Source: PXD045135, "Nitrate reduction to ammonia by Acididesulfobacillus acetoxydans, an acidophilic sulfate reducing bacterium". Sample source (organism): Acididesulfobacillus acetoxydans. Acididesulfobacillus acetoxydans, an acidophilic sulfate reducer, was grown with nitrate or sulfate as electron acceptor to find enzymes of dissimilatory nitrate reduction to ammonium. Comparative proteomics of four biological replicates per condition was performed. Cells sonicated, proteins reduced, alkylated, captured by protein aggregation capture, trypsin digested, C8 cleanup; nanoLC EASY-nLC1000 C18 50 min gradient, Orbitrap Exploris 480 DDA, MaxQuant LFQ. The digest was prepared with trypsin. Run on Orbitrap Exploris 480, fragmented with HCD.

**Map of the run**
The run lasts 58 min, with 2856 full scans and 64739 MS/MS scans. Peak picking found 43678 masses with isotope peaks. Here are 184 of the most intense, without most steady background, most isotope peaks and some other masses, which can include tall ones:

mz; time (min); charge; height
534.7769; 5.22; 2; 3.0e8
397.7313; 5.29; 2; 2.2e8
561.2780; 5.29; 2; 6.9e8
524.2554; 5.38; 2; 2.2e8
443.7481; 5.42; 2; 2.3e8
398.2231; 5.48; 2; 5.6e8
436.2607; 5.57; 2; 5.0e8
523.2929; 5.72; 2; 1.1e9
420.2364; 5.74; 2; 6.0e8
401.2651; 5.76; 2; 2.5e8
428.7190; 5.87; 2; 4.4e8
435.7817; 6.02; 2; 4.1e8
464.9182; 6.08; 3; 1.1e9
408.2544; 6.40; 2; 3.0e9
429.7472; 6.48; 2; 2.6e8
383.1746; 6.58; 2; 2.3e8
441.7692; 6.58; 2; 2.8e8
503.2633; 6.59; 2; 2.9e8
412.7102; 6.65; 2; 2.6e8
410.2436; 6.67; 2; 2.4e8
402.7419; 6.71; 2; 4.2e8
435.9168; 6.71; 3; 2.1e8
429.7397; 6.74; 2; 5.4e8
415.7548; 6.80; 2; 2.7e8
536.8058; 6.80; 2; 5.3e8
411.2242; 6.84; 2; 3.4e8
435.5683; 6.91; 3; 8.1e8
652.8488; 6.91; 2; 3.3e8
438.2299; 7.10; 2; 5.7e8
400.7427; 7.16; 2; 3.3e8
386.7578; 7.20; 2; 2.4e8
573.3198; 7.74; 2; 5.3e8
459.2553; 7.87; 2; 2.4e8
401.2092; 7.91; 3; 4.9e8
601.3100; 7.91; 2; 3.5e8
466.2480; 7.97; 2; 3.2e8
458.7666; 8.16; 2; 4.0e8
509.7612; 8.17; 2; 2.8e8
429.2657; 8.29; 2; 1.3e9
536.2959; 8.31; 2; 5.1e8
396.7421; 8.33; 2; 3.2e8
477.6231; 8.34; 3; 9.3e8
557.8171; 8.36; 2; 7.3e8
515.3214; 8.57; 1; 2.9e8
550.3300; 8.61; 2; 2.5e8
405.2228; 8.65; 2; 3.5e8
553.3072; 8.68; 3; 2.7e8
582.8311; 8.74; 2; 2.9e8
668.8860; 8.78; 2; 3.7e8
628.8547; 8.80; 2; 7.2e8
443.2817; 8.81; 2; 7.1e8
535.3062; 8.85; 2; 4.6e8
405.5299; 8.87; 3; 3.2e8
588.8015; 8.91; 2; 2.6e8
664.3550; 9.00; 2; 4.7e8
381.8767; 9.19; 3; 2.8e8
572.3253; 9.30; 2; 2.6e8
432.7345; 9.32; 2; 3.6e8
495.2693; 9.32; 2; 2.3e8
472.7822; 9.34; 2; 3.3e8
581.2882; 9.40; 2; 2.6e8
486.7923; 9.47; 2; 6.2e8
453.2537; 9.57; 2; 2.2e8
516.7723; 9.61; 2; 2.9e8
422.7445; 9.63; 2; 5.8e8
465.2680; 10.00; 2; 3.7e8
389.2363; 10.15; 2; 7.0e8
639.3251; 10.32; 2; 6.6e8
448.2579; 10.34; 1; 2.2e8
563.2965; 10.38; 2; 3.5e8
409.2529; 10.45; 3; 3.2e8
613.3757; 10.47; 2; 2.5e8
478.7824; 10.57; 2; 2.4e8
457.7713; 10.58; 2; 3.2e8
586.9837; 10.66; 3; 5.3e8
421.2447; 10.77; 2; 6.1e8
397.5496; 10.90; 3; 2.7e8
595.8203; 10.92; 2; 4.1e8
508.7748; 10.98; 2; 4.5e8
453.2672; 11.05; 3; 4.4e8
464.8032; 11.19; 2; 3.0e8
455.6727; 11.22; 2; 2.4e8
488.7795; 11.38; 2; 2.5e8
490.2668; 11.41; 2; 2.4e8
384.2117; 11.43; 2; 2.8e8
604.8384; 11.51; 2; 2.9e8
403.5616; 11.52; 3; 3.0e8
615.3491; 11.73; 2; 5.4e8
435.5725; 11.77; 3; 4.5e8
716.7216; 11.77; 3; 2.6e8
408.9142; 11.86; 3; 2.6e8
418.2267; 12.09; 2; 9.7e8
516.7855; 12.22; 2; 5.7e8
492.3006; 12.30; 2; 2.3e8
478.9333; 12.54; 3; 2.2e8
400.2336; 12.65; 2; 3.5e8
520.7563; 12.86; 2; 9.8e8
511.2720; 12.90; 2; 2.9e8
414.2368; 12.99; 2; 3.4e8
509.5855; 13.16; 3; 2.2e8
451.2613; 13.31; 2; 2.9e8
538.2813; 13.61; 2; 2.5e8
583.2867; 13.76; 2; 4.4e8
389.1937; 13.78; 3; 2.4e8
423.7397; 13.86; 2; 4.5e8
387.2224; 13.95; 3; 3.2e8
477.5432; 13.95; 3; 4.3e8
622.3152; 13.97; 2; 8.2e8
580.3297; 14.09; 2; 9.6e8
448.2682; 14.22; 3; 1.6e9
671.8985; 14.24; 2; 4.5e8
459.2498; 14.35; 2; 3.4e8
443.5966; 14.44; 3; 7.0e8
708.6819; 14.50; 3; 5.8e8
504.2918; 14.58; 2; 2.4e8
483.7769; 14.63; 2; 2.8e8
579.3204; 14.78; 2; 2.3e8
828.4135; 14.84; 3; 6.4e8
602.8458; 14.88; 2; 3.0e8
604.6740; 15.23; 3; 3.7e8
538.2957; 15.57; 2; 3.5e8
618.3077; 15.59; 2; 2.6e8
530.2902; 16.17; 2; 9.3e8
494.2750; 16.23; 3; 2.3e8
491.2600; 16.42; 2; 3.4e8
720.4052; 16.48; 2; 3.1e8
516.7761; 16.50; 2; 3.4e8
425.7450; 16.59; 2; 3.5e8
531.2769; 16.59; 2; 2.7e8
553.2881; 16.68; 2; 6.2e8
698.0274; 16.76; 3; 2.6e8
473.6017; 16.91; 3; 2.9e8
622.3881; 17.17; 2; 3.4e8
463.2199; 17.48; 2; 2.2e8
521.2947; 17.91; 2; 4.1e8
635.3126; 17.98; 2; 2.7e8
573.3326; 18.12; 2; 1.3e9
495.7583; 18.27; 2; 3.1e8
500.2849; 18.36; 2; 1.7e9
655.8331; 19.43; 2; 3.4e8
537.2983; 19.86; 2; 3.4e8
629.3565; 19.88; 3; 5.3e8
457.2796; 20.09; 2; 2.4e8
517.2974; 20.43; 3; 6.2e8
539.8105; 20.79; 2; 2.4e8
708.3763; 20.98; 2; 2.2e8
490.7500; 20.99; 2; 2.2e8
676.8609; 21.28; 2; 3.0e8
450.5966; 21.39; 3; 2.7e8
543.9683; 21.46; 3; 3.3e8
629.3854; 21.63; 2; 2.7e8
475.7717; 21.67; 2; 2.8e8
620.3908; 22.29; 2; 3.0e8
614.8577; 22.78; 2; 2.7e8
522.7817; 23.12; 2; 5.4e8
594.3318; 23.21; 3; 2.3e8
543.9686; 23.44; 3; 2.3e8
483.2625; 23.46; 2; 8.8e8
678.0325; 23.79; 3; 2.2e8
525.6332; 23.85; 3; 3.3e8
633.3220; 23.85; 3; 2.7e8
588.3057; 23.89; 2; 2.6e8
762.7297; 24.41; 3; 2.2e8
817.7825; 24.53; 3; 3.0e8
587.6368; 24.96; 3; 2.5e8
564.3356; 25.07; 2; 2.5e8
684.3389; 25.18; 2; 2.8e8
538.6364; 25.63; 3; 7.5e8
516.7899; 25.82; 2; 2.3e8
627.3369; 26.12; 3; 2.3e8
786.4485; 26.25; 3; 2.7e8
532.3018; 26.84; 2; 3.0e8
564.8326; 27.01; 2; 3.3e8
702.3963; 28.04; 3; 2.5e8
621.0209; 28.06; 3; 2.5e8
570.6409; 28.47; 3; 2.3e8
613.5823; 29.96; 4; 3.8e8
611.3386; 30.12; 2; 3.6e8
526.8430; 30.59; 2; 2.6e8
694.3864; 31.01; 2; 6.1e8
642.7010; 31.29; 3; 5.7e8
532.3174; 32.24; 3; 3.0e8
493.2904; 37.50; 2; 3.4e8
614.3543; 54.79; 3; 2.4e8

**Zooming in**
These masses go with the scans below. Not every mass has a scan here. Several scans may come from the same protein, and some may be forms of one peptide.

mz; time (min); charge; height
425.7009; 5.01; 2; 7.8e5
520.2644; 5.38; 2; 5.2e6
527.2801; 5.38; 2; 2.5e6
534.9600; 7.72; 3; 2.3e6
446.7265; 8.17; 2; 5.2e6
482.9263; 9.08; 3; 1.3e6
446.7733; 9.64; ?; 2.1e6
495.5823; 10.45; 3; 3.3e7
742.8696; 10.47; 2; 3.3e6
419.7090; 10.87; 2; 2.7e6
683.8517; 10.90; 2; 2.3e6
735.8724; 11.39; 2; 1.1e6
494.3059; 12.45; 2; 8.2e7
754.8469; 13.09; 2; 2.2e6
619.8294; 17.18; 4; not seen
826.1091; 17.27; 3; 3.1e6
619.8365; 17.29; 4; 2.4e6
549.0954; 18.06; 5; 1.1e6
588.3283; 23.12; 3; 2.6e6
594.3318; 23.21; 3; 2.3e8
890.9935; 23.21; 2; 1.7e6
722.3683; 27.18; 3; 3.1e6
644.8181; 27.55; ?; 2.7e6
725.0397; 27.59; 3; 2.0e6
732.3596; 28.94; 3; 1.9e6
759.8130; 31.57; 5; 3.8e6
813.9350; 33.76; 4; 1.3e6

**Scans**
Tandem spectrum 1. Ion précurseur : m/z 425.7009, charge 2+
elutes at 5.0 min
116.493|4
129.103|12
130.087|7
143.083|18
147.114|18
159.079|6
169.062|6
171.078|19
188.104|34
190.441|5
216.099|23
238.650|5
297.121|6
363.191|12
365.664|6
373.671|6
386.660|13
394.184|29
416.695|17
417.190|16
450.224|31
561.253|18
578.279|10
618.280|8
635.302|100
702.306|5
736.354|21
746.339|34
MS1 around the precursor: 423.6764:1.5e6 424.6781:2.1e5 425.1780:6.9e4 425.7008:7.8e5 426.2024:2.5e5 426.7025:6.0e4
Peptide call: NTGQSSEK - 0.99
Labelled peaks:
y1-H2O	129.103
y1-NH3	130.087
y1	147.114
TG internal	159.079
a2	188.104
b2	216.099
y3	363.191
prec-H2O++	416.695
prec-NH3++	417.190
y4	450.224
y5-NH3	561.253
y5	578.279
y6-NH3	618.280
y6	635.302
y7	736.354

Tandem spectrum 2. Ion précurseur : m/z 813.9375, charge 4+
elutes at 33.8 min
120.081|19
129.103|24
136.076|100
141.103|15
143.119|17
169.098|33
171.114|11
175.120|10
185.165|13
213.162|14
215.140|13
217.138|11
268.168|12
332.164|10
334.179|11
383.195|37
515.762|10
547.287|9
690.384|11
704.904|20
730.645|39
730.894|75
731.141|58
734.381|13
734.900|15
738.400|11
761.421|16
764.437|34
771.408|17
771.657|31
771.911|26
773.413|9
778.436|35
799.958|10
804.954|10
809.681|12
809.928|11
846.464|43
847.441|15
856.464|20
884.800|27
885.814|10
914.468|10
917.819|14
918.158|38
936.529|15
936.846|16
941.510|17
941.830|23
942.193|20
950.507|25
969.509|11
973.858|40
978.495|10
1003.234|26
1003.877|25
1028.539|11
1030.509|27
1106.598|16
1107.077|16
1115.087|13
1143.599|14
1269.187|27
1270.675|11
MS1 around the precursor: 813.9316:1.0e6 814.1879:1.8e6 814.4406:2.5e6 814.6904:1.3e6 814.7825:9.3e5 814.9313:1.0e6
Peptide call: GIYPAVDPLDSTSRILSPQVLGAEHYQVAR - 0.90
Labelled peaks:
Y immonium	136.076
a2	143.119
b2	171.114
y1	175.120
PAV internal	268.168
YPA internal	332.164
b3	334.179
PAVD internal	383.195
y9++	515.762
y27++++	730.645
y27++++ 13C	730.894
y27++++ 13C2	731.141
y28++++	771.408
y28++++ 13C	771.657
y28++++ 13C2	771.911
y6	773.413
prec-NH3++++	809.681
prec-NH3++++ 13C	809.928
y23+++	846.464
y24+++	884.800
y25+++	917.819
y25+++ 13C	918.158
y26+++	941.510
y27+++	973.858
y9	1030.509
y20++	1106.598
y10	1143.599
y23++	1269.187

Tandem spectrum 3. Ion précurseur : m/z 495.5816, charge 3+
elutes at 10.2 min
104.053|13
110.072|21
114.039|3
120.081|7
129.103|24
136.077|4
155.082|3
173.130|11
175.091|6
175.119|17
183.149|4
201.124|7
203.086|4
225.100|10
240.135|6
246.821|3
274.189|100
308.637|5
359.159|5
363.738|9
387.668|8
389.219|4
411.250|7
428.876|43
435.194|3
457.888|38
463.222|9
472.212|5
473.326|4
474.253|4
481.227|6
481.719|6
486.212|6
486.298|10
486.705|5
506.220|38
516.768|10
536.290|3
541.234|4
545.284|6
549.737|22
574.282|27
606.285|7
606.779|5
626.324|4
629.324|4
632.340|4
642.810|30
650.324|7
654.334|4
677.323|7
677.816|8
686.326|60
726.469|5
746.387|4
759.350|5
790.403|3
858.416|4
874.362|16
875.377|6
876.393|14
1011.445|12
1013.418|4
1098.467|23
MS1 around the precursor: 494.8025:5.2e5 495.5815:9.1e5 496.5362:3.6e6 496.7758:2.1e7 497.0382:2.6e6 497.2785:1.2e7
Peptide call: ISHDRPEFNDVR - 0.99
Labelled peaks:
H immonium	110.072
F immonium	120.081
a2	173.130
y1	175.119
b2	201.124
SH internal	225.100
y2	274.189
y3	389.219
y10+++	428.876
y11+++	457.888
y8++	516.768
y9++	574.282
b10++	606.285
y10++	642.810
y5	650.324
y11-H2O++	677.323
y11-NH3++	677.816
y11++	686.326
y7-H2O	858.416

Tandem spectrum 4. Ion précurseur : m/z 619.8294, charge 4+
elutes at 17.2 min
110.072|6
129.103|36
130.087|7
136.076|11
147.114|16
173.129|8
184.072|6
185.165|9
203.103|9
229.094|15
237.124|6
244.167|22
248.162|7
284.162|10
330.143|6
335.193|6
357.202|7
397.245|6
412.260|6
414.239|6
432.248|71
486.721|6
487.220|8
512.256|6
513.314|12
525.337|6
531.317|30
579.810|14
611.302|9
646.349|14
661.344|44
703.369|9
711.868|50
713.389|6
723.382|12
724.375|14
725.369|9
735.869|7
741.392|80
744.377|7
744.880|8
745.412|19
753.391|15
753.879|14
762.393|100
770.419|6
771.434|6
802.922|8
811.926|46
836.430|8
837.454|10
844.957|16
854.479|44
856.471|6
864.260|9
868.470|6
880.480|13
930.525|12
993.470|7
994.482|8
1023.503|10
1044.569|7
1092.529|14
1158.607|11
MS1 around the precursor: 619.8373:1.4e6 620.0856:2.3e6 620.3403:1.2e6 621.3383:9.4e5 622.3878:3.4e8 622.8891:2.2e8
Peptide call: NNTKPSVIVTTYNNGKVDVPSTK - 0.90
Labelled peaks:
y1-H2O	129.103
y1-NH3	130.087
Y immonium	136.076
y1	147.114
TT internal	203.103
b2	229.094
y2	248.162
PSV internal	284.162
b3	330.143
y3	335.193
PSVI internal	397.245
KPSV internal	412.260
y4-H2O	414.239
y4	432.248
y5	531.317
y11++	579.810
y6	646.349
y12++	661.344
y13++	711.868
b7-H2O	723.382
b7	741.392
y7	745.412
y14-H2O++	753.391
y14-NH3++	753.879
y14++	762.393
y15-H2O++	802.922
y15++	811.926
b8-NH3	837.454
b8	854.479
y16++	868.470
y9	930.525
y10	1044.569
y11	1158.607

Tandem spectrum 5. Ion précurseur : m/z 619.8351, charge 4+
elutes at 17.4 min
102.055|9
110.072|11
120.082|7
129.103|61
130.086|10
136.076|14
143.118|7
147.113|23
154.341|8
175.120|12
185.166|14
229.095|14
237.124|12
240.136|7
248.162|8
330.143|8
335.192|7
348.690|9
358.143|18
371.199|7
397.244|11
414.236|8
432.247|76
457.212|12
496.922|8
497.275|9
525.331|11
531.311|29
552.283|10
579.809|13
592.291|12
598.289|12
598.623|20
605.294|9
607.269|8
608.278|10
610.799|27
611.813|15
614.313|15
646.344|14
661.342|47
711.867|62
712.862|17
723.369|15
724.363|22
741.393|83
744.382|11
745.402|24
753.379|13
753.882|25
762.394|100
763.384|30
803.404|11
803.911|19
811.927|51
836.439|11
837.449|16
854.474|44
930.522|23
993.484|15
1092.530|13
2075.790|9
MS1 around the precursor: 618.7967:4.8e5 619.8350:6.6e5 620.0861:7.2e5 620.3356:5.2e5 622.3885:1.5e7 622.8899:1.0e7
Same precursor as scan 4 and at about the same time. Shared peaks include that scan's y6, y7, y9, y11++, y12++, y13++, y14++ and y15++.
Peptide call: NNTKPSVIVTTYNNGKVDVPSTK - 0.99
Labelled peaks:
y1-H2O	129.103
y1-NH3	130.086
Y immonium	136.076
y1	147.113
b2	229.095
y2	248.162
b3	330.143
y3	335.192
b7++	371.199
PSVI internal	397.244
y4-H2O	414.236
y4	432.247
y5	531.311
y11++	579.809
y6	646.344
y12++	661.342
y13++	711.867
b7-H2O	723.369
b7-NH3	724.363
b7	741.393
y7	745.402
y14-H2O++	753.379
y14-NH3++	753.882
y14++	762.394
y15-NH3++	803.404
y15-NH3++ 13C	803.911
y15++	811.927
b8-NH3	837.449
b8	854.474
y9	930.522

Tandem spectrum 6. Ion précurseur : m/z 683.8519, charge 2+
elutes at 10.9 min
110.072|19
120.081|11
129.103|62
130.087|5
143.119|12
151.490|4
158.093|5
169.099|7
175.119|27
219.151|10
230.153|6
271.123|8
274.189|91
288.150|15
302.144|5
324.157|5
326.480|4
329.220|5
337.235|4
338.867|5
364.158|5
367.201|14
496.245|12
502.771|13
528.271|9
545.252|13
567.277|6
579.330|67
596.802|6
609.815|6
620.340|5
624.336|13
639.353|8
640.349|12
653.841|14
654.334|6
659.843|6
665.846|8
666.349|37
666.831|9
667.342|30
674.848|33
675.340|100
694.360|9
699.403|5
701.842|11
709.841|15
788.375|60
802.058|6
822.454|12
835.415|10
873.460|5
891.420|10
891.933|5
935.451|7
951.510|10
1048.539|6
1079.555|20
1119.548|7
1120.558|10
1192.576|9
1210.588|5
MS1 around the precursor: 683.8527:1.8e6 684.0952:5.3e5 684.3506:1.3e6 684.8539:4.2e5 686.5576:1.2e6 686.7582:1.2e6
Peptide call: MRQEKDFLGSR - 0.99
Labelled peaks:
F immonium	120.081
y1-NH3	158.093
y1	175.119
b2-NH3	271.123
b2	288.150
y3-NH3	302.144
b4	545.252
y5	579.330
b10++	596.802
y10-NH3++	609.815
prec-H2O++	674.848
prec-NH3++	675.340
y6	694.360
b6	788.375
y7	822.454
b7	935.451
y8	951.510
b8	1048.539
y9	1079.555
b10	1192.576

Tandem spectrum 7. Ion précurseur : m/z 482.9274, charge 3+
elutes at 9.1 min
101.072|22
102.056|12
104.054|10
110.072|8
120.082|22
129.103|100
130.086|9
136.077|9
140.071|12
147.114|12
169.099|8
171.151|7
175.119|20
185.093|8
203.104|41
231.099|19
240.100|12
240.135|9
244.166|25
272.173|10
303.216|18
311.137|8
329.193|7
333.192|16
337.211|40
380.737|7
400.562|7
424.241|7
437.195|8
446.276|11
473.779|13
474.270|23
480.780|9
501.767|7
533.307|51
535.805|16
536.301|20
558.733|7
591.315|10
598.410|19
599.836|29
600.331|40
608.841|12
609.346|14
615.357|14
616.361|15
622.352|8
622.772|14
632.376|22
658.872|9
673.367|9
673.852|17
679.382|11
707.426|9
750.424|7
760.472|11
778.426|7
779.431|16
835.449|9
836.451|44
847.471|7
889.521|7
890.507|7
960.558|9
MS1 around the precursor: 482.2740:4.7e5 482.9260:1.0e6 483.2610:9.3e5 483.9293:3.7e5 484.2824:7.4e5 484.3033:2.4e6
Peptide call: TEQQAEKVSLASR - 0.99
Labelled peaks:
Q immonium	101.072
E immonium	102.056
y1	175.119
a2	203.104
b2	231.099
y3	333.192
y7++	380.737
y4	446.276
y9++	480.780
y5	533.307
y10-H2O++	535.805
y10-NH3++	536.301
y11-H2O++	599.836
y11-NH3++	600.331
y11++	608.841
y11++ 13C	609.346
y6-NH3	615.357
y6	632.376
y12++	673.367
y7	760.472
y8	889.521
y9	960.558

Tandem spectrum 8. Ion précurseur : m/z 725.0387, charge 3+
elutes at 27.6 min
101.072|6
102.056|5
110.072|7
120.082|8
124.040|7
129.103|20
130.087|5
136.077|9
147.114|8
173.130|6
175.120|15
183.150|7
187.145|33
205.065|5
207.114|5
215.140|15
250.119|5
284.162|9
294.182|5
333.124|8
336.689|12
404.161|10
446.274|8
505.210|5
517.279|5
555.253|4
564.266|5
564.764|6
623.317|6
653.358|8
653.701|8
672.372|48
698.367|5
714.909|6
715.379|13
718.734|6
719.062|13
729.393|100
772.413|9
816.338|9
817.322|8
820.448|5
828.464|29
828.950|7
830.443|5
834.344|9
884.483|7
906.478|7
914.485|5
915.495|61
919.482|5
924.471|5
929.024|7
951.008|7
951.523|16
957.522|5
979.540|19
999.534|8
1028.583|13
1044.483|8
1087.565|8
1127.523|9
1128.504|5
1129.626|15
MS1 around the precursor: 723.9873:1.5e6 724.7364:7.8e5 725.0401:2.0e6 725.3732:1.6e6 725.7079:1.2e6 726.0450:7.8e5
Peptide call: GM(ox)QATNTGGPITISVGPETLGR - 0.99
Labelled peaks:
Q immonium	101.072
E immonium	102.056
y1	175.120
IT-CO internal	187.145
b2	205.065
IT internal	215.140
b3	333.124
y6++	336.689
b4	404.161
y4	446.274
b5	505.210
b6-CH4SO	555.253
y6	672.372
y7	729.393
b9-H2O	816.338
b9-NH3	817.322
y8	828.464
b9	834.344
y9	915.495
y10	1028.583
b11	1044.483
b12-H2O	1127.523
b12-NH3	1128.504
y11	1129.626

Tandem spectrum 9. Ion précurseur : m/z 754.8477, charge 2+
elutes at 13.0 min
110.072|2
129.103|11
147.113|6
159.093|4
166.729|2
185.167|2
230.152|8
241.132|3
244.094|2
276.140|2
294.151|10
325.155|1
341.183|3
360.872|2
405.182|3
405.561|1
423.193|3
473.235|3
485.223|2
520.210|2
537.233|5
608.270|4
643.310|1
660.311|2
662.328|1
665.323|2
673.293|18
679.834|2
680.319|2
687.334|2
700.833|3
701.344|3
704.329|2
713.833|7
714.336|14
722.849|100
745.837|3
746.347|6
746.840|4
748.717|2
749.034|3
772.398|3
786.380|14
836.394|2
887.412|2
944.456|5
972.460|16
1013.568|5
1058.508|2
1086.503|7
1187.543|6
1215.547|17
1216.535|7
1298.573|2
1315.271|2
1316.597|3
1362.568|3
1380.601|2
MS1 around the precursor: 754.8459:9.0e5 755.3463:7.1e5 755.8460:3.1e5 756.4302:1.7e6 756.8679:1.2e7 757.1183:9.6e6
Peptide call: TREGNDLWNEM(ox)K - 0.99
Labelled peaks:
y1-H2O	129.103
y1	147.113
W immonium	159.093
y2-CH4SO	230.152
b2-NH3	241.132
y2-H2O	276.140
y2	294.151
y3-H2O	405.182
y3	423.193
y4-CH4SO	473.235
y4-NH3	520.210
y4	537.233
b10++	608.270
b6	673.293
y11++	704.329
prec-CH4SO++	722.849
prec-H2O++	745.837
y6-CH4SO	772.398
b7	786.380
y6	836.394
b8	972.460
a9	1058.508
b9	1086.503
a10	1187.543
b10	1215.547
b11	1362.568

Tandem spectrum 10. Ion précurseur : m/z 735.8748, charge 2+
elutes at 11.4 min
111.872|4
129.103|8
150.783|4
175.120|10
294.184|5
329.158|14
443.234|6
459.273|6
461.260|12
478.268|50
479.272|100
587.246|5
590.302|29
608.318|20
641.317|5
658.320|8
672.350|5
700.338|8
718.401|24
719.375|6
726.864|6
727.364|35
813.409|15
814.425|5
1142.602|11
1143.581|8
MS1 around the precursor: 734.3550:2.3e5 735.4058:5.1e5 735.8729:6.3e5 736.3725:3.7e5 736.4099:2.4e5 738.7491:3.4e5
Peptide call: RGDEEIIPNGNTR - 0.90
Labelled peaks:
y1	175.120
b3	329.158
b5	587.246
y6-NH3	641.317
y6	658.320
b6	700.338
prec-H2O++	726.864
prec-NH3++	727.364
b7	813.409
y10	1142.602

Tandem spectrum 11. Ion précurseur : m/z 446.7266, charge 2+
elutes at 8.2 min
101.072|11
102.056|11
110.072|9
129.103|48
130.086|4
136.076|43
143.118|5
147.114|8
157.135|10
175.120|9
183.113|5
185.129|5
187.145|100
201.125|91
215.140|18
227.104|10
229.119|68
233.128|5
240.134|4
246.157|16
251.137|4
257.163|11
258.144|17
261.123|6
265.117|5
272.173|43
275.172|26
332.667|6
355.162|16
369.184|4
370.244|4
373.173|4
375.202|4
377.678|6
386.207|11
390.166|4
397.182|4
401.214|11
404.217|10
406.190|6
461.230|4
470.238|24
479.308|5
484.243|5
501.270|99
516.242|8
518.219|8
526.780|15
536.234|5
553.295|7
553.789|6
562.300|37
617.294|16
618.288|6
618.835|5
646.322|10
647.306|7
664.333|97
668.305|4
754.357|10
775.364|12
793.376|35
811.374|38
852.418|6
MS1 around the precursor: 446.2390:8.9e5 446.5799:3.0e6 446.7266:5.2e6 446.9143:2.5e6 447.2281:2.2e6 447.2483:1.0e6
Peptide call: VEYPEQK - 0.99
Labelled peaks:
Q immonium	101.072
E immonium	102.056
y1-H2O	129.103
y1-NH3	130.086
Y immonium	136.076
y1	147.114
a2	201.125
PE internal	227.104
b2	229.119
YP-CO internal	233.128
y4++	251.137
y2-H2O	257.163
y2-NH3	258.144
YP internal	261.123
y2	275.172
y5++	332.667
PEQ internal	355.162
y3-H2O	386.207
EYP internal	390.166
y3	404.217
y4-NH3	484.243
y4	501.270
y5-H2O	646.322
y5-NH3	647.306
y5	664.333
y6-H2O	775.364
y6	793.376
Likely interfering peptide: TLALKGHTDEPR [z=3] - y1 175.120, b2 215.140, y2 272.173, y3 401.214, y4 516.242, y5 617.294, y7 811.374

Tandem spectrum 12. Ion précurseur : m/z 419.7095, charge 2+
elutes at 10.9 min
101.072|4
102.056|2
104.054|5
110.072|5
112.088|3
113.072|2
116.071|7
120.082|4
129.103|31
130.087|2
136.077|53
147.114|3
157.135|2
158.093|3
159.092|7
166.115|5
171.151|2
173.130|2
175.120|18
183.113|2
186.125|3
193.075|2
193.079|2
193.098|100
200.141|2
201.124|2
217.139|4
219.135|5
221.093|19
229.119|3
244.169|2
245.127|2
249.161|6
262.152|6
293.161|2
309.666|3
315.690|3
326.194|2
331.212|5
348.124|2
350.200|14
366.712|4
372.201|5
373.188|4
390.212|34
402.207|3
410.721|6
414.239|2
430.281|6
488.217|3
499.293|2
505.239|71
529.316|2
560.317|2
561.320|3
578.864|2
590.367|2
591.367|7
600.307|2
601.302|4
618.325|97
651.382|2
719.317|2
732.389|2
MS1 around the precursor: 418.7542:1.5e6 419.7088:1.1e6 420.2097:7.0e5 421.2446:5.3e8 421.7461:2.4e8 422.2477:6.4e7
Peptide call: GYLDQSR - 0.99
Labelled peaks:
Q immonium	101.072
R-NH3 immonium	112.088
Y immonium	136.077
y1-NH3	158.093
y1	175.120
a2	193.098
LD-CO internal	201.124
b2	221.093
LD internal	229.119
y2-NH3	245.127
y2	262.152
y5++	309.666
y3-H2O	372.201
y3-NH3	373.188
y3	390.212
y4-NH3	488.217
y4	505.239
y5-NH3	601.302
y5	618.325

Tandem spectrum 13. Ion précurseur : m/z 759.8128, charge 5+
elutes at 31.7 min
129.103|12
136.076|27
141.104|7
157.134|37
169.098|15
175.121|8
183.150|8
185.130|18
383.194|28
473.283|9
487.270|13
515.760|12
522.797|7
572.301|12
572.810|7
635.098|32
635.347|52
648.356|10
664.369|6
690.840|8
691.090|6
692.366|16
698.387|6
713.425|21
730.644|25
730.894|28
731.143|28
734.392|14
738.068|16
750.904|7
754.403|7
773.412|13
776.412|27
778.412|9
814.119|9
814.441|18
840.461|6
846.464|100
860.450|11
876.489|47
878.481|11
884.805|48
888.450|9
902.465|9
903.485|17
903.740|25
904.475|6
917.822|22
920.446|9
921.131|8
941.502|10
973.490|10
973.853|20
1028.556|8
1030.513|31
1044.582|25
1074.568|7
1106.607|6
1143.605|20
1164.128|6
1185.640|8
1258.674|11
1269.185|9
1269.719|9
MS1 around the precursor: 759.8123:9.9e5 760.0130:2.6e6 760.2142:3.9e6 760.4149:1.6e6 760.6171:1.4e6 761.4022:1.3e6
Compared with scan 2, the neutral mass is about 542.31 Da heavier. Recurring here: scan 2's y9++, y10, y20++, y23++, y23+++, y25+++, y26+++ and y27+++. Moved by the same mass: that scan's b2 to 713.425 (b7 here), b3 to 876.489 (b8 here).
Peptide call: AITEKGIYPAVDPLDSTSRILSPQVLGAEHYQVAR - 0.99
Labelled peaks:
Y immonium	136.076
PA-CO internal	141.104
a2	157.134
PA internal	169.098
y1	175.121
b2	185.130
PAVD internal	383.194
y4	473.283
b9++	487.270
y9++	515.760
b10++	522.797
y10++	572.301
b7	713.425
y13++	734.392
y20+++	738.068
y6	773.412
y21+++	776.412
y22+++	814.119
y23+++	846.464
b8	876.489
b25+++	884.805
y7	902.465
y25+++	917.822
y26+++	941.502
y8	973.490
y27+++	973.853
y9	1030.513
b10	1044.582
y20++	1106.607
y10	1143.605
y21++	1164.128
b12	1258.674
y23++	1269.185

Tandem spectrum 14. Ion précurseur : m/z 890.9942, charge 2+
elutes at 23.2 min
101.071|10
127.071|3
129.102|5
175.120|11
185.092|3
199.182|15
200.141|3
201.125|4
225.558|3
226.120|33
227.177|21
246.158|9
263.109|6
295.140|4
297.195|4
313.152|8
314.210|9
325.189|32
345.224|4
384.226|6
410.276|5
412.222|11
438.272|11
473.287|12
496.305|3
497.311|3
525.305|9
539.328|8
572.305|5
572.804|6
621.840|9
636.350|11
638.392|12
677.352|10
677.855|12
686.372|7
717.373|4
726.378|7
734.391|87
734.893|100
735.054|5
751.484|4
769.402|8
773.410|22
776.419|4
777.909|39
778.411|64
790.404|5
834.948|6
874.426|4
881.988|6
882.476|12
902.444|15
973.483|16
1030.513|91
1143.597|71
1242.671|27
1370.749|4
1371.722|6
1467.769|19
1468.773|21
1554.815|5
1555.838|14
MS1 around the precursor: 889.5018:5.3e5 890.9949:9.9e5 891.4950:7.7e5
Compared with scan 2, the neutral mass is about 1471.75 Da lighter. Recurring here: that scan's y1, y6, y9 and y10.
Peptide call: ILSPQVLGAEHYQVAR - 0.99
Labelled peaks:
Q immonium	101.071
y1	175.120
SP internal	185.092
a2	199.182
LS internal	201.125
PQ internal	226.120
b2	227.177
y2	246.158
SPQ-H2O internal	295.140
SPQ internal	313.152
b3	314.210
PQV internal	325.189
y3	345.224
SPQV internal	412.222
PQVL internal	438.272
y4	473.287
b5	539.328
y10++	572.305
y10++ 13C	572.804
y11++	621.840
y5	636.350
b6	638.392
y12-NH3++	677.352
y12-NH3++ 13C	677.855
y13++	734.391
y13++ 13C	734.893
b7	751.484
y14-NH3++	769.402
y6	773.410
y14++	777.909
y14++ 13C	778.411
prec-H2O++	881.988
prec-NH3++	882.476
y7	902.444
y8	973.483
y9	1030.513
y10	1143.597
y11	1242.671
y13	1467.769
y13 13C	1468.773
y14	1554.815

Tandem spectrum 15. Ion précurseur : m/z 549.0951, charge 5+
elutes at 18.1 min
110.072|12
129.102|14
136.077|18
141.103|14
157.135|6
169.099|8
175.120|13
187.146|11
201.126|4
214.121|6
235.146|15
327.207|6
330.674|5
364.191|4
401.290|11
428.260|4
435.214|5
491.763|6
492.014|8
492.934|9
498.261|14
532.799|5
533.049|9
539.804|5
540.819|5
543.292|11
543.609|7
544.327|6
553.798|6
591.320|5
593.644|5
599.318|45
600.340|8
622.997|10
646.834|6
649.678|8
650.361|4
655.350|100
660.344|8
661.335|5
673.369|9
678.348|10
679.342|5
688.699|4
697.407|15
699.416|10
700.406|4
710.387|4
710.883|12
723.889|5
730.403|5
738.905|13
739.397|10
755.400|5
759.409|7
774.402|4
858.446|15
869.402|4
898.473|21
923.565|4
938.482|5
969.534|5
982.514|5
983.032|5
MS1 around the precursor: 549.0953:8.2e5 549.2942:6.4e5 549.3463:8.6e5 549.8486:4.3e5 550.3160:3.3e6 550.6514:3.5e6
Peptide call: YVTLNSVPAPHRLPAEHGQEGAQLR as its M+1 isotope - 0.99
Labelled peaks:
H immonium	110.072
Y immonium	136.077
PA-CO internal	141.103
PA internal	169.099
y1	175.120
VT internal	201.126
a2	235.146
b3	364.191
y9++	498.261
y5	544.327
b5	591.320
y16+++	599.318
y17+++	622.997
y12++	646.834
y18+++	655.350
b6-H2O	660.344
b6-NH3	661.335
y6	673.369
b6	678.348
y21+++	755.400
b7-H2O	759.409
y8	858.446
y16++	898.473
y18++	982.514

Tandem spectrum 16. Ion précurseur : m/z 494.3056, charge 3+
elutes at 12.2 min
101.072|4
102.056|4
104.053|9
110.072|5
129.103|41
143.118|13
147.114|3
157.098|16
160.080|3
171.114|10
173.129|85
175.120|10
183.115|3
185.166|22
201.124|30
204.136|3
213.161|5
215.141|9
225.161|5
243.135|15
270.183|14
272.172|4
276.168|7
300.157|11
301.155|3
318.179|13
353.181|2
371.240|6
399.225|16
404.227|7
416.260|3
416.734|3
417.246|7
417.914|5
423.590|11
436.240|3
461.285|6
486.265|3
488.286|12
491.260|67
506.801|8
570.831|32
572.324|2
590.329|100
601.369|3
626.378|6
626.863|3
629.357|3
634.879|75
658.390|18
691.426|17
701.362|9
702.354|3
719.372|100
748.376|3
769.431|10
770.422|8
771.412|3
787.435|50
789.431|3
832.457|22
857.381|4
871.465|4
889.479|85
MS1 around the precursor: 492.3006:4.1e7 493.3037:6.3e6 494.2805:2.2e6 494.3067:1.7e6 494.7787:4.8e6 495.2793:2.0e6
Peptide call: VIKQTIRQELPR - 0.99
Labelled peaks:
Q immonium	101.072
E immonium	102.056
y1	175.120
a2	185.166
b2	213.161
y2	272.172
y10+++	423.590
y11+++	461.285
y8++	506.801
y9++	570.831
y10++	634.879
y11++	691.426
Likely interfering peptide: VGLEVSQTR [z=2] - b2 157.098, b3 270.183, y2 276.168, b4 399.225, y3 404.227, y4 491.260, y5 590.329, y6 719.372, y7 832.457, y8 889.479

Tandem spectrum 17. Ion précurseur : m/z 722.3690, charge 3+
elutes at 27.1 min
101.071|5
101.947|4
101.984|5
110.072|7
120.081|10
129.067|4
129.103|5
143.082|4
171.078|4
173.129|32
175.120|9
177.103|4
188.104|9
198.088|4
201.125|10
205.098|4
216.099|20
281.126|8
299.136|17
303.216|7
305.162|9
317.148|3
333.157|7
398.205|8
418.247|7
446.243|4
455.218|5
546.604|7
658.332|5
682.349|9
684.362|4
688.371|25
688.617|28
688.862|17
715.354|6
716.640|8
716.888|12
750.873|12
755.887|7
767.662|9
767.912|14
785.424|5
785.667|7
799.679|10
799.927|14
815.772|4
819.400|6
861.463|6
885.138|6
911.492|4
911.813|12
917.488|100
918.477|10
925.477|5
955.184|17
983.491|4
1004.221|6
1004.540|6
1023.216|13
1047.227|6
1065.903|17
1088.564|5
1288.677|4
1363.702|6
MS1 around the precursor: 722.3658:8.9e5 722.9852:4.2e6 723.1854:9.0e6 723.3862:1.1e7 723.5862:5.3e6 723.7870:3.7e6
Peptide call: TVDPLEFPGYSEKIDGAQAK - 0.60 / anything else - 0.40
Labelled peaks:
Q immonium	101.071
F immonium	120.081
y1-H2O	129.103
a2	173.129
b2	201.125
y13++	682.349
y14++	755.887
y17++	925.477
y13	1363.702

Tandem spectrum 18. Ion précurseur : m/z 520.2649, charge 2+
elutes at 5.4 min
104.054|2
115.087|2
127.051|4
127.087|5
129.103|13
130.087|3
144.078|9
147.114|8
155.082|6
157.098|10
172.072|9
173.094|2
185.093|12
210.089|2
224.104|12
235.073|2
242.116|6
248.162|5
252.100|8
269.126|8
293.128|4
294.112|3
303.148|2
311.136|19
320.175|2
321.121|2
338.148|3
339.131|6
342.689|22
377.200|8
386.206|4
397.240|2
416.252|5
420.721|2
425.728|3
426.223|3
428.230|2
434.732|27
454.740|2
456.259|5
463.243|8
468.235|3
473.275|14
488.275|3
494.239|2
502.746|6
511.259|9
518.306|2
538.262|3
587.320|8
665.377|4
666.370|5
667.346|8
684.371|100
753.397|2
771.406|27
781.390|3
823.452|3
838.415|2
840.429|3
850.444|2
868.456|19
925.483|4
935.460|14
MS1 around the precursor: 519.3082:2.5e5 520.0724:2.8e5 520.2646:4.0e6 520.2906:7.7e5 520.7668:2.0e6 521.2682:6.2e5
Peptide call: NGPSPNGPATK - 0.99
Labelled peaks:
GP-CO internal	127.087
y1-H2O	129.103
y1-NH3	130.087
a2	144.078
y1	147.114
GP internal	155.082
PS-CO internal	157.098
b2	172.072
AT internal	173.094
PS internal	185.093
GPS-H2O internal	224.104
GPS internal	242.116
y2	248.162
b3-NH3	252.100
b3	269.126
b4-H2O	338.148
b4-NH3	339.131
y7++	342.689
y8-H2O++	377.200
y8++	386.206
y4	416.252
y9-H2O++	425.728
y9-NH3++	426.223
y9++	434.732
y10++	463.243
y5	473.275
prec-H2O++	511.259
PNGPAT internal	538.262
y6	587.320
y7-NH3	667.346
y7	684.371
y8-H2O	753.397
y8	771.406
y9-H2O	850.444
y9	868.456
y10	925.483

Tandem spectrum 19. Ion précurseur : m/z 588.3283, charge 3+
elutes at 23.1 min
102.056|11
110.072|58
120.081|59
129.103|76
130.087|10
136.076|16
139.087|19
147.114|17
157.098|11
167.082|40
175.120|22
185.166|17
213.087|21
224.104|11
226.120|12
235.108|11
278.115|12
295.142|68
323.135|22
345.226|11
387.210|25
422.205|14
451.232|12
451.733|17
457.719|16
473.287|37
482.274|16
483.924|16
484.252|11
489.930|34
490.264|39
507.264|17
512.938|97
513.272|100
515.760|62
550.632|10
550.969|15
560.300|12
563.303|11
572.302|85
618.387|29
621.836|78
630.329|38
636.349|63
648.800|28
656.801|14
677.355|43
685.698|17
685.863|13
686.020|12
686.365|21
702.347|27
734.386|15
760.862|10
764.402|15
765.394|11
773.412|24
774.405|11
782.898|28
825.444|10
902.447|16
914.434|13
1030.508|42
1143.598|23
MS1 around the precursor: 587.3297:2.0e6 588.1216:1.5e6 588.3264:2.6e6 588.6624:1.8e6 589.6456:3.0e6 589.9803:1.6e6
Relative to scan 14, the neutral mass is about 18.01 Da lighter. Shared peaks include scan 14's y5, y6, y7, y9, y10, y10++, y11++ and y13++.
Peptide call: ILS(-h2o)PQVLGAEHYQVAR - 0.85 / anything else - 0.15
Labelled peaks:
E immonium	102.056
H immonium	110.072
Y immonium	136.076
y1	175.120
S(-h2o)PQ internal	295.142
y3	345.226
y6++	387.210
y7++	451.733
y4	473.287
y13+++	489.930
y13+++ 13C	490.264
y14+++	512.938
y14+++ 13C	513.272
y9++	515.760
y15+++	550.632
y15+++ 13C	550.969
y10-H2O++	563.303
y10++	572.302
y11++	621.836
y5	636.349
y12-NH3++	677.355
y12++	685.863
y12++ 13C	686.365
y13++	734.386
y6	773.412
y15++	825.444
y7	902.447
y9	1030.508
y10	1143.598

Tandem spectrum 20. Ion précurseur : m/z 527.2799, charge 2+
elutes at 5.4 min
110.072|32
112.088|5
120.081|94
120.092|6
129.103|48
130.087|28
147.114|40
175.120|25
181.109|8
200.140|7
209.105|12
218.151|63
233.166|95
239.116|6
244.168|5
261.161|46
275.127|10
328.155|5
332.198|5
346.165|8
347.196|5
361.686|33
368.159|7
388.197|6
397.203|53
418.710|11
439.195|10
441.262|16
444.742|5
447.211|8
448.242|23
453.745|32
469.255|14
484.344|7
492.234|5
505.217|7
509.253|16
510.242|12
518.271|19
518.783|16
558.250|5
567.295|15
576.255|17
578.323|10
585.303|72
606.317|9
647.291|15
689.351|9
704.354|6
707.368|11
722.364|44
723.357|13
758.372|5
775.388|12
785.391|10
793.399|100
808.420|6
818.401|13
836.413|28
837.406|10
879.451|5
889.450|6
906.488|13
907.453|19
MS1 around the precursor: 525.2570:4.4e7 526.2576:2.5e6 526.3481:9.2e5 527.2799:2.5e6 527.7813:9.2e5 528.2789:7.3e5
Peptide call: FLAHHTEAK - 0.99
Labelled peaks:
H immonium	110.072
F immonium	120.081
y1-H2O	129.103
y1-NH3	130.087
y1	147.114
AH-CO internal	181.109
y2-H2O	200.140
AH internal	209.105
y2	218.151
a2	233.166
HT internal	239.116
b2	261.161
HH internal	275.127
b3	332.198
AHH internal	346.165
y3	347.196
y6++	361.686
HTE internal	368.159
y7-H2O++	388.197
y7++	397.203
b7++	418.710
HTEA internal	439.195
a4	441.262
y8-H2O++	444.742
AHHT internal	447.211
y4	448.242
y8++	453.745
b4	469.255
HHTE internal	505.217
prec-H2O++	518.271
y5-H2O	567.295
a5	578.323
y5	585.303
b5	606.317
b6-H2O	689.351
y6-H2O	704.354
b6	707.368
y6	722.364
y7-H2O	775.388
y7	793.399
a7	808.420
b7-H2O	818.401
b7	836.413
a8	879.451
y8-NH3	889.450
y8	906.488
b8	907.453

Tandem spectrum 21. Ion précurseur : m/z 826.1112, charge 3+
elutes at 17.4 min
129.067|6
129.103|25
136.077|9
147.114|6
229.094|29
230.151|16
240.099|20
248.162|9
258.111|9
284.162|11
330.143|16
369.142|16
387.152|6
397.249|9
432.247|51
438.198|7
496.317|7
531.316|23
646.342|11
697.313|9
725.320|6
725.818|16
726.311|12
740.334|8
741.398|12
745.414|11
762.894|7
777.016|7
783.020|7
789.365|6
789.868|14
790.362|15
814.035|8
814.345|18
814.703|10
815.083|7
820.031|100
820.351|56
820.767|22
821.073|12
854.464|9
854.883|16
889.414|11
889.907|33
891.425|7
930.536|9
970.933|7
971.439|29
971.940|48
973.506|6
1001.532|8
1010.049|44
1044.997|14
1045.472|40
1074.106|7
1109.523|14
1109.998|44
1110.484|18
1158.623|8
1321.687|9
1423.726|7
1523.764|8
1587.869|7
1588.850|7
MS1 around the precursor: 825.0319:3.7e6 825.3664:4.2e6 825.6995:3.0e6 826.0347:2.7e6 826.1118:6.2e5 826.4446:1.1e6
Same neutral mass as scan 5, in a different charge state and at about the same time. The peaks in common include that scan's b8, y1, y2, y4, y5, y6, y7 and y9.
Peptide call: NNTKPSVIVTTYNNGKVDVPSTK - 0.99
Labelled peaks:
y1-H2O	129.103
Y immonium	136.077
y1	147.114
b2	229.094
y2-H2O	230.151
y2	248.162
PSV internal	284.162
b3	330.143
PSVI internal	397.249
y4	432.247
PSVIV internal	496.317
y5	531.316
y6	646.342
b7	741.398
y7	745.414
b8	854.464
y9	930.536
b18++	973.506
y19-NH3++	1001.532
y19++	1010.049
y20++	1074.106
y11	1158.623
y12	1321.687
y14	1523.764

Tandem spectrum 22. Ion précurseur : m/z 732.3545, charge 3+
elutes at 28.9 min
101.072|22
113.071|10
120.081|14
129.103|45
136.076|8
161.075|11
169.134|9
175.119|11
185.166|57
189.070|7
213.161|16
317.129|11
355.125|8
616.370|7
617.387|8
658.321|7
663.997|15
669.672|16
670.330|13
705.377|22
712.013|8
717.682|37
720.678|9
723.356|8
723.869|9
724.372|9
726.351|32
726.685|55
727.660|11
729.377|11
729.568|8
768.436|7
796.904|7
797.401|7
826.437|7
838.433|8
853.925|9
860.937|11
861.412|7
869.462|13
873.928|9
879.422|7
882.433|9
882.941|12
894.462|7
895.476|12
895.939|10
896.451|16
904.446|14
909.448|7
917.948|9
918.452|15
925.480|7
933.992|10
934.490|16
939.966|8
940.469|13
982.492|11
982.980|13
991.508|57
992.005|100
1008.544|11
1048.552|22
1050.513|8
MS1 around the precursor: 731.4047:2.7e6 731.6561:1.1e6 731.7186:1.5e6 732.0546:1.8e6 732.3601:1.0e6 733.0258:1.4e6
Peptide call: no reliable match

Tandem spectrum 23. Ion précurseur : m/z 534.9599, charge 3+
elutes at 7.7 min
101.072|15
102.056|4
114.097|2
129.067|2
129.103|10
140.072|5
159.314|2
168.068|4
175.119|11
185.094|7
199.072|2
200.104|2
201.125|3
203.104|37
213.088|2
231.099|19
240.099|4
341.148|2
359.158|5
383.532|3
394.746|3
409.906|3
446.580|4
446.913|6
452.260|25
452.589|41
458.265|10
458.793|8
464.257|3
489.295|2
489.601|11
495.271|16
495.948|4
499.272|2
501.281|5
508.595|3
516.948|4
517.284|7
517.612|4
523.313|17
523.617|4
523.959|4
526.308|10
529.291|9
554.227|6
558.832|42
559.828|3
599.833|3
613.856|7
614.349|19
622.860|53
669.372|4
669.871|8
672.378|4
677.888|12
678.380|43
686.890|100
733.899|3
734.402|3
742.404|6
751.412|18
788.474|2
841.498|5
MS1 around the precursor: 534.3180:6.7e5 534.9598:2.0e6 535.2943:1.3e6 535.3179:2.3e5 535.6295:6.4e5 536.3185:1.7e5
Compared with scan 7, this peptide measures about 156.10 Da heavier. Shared peaks include that scan's b2 and y1. Shifted by that mass, divided by the ion's charge: that scan's y3 to 489.295 (y4 here), y6 to 788.474 (y7 here), y7++ to 458.793 (y8++ here), y9++ to 558.832 (y10++ here), y11++ to 686.890 (y12++ here).
Peptide call: TEQQAEKVSLASRR - 0.99
Labelled peaks:
Q immonium	101.072
E immonium	102.056
y1	175.119
QA internal	200.104
SL internal	201.125
a2	203.104
b2-H2O	213.088
b2	231.099
b3-H2O	341.148
b3	359.158
y7++	394.746
y12+++	458.265
y8++	458.793
y4	489.295
y13+++	501.281
y9++	523.313
y10++	558.832
y11-H2O++	613.856
y11-NH3++	614.349
y11++	622.860
y6-NH3	672.378
y12-H2O++	677.888
y12-NH3++	678.380
y12++	686.890
y13-H2O++	742.404
y13++	751.412
y7	788.474

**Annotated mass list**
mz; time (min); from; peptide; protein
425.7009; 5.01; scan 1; NTGQSSEK; UPF0229 protein ABC1477 (A0A8S0XWT2)
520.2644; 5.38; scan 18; NGPSPNGPATK; Multiple sugar-binding periplasmic receptor ChvE (A0A8S0WW24)
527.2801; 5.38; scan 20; FLAHHTEAK; UPF0229 protein ABC1477 (A0A8S0XWT2)
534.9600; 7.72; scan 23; TEQQAEKVSLASRR; Methyl-accepting chemotaxis (MCP) signaling domain protein (A0A8S0VVJ5)
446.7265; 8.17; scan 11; VEYPEQK; atpD
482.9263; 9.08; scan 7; TEQQAEKVSLASR; Methyl-accepting chemotaxis (MCP) signaling domain protein (A0A8S0VVJ5)
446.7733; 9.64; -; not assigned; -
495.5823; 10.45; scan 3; ISHDRPEFNDVR; UPF0229 protein ABC1477 (A0A8S0XWT2)
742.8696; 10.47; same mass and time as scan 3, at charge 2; ISHDRPEFNDVR; UPF0229 protein ABC1477 (A0A8S0XWT2)
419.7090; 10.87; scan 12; GYLDQSR; UPF0229 protein ABC1477 (A0A8S0XWT2)
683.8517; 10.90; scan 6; MRQEKDFLGSR; Aspartate ammonia-lyase (A0A8S0WDQ2)
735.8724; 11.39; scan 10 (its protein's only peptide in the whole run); RGDEEIIPNGNTR; H(+)/Cl(-) exchange transporter ClcA (A0A8S0X381) (rests on one peptide)
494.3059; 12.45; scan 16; VIKQTIRQELPR; accD
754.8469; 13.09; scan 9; TREGNDLWNEM(ox)K; atpD
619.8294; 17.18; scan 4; NNTKPSVIVTTYNNGKVDVPSTK; Multiple sugar-binding periplasmic receptor ChvE (A0A8S0WW24)
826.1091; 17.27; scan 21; NNTKPSVIVTTYNNGKVDVPSTK; Multiple sugar-binding periplasmic receptor ChvE (A0A8S0WW24)
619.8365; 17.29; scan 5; NNTKPSVIVTTYNNGKVDVPSTK; Multiple sugar-binding periplasmic receptor ChvE (A0A8S0WW24)
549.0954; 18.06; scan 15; YVTLNSVPAPHRLPAEHGQEGAQLR as its M+1 isotope; accD
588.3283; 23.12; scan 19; ILS(-h2o)PQVLGAEHYQVAR; atpD
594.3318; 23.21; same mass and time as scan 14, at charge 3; ILSPQVLGAEHYQVAR; atpD
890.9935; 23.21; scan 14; ILSPQVLGAEHYQVAR; atpD
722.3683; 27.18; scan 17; TVDPLEFPGYSEKIDGAQAK (uncertain); accD, if the peptide is right
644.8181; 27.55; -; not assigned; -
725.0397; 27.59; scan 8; GM(ox)QATNTGGPITISVGPETLGR; atpD
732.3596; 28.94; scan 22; not assigned; -
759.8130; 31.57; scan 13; AITEKGIYPAVDPLDSTSRILSPQVLGAEHYQVAR; atpD
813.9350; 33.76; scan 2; GIYPAVDPLDSTSRILSPQVLGAEHYQVAR; atpD

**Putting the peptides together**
- Scans 1, 3, 12 and 20: 4 peptides of UPF0229 protein ABC1477 (DEACI_1901, A0A8S0XWT2). These scans cover residues 18-24, 76-83, 145-156 and 326-334 of its 452 residues.
- Scans 2, 8, 9, 11, 13, 14 and 19: 6 peptides of ATP synthase subunit beta (atpD, A0A8S0XAE2). These scans cover residues 32-38, 68-89, 186-197 and 328-362 of its 465 residues.
- Scans 4, 5, 18 and 21: 2 peptides of Multiple sugar-binding periplasmic receptor ChvE (DEACI_0417, A0A8S0WW24). These scans cover residues 31-41 and 327-349 of its 381 residues.
- Scans 7 and 23: 2 peptides of Methyl-accepting chemotaxis (MCP) signaling domain protein (DEACI_0269, A0A8S0VVJ5). These scans cover residues 336-349 of its 576 residues.
- Scans 15 and 16: 2 peptides of Acetyl-coenzyme A carboxylase carboxyl transferase subunit beta (accD, A0A8S0X670). These scans cover residues 11-35 and 248-259 of its 305 residues. Scan 17 may belong here too.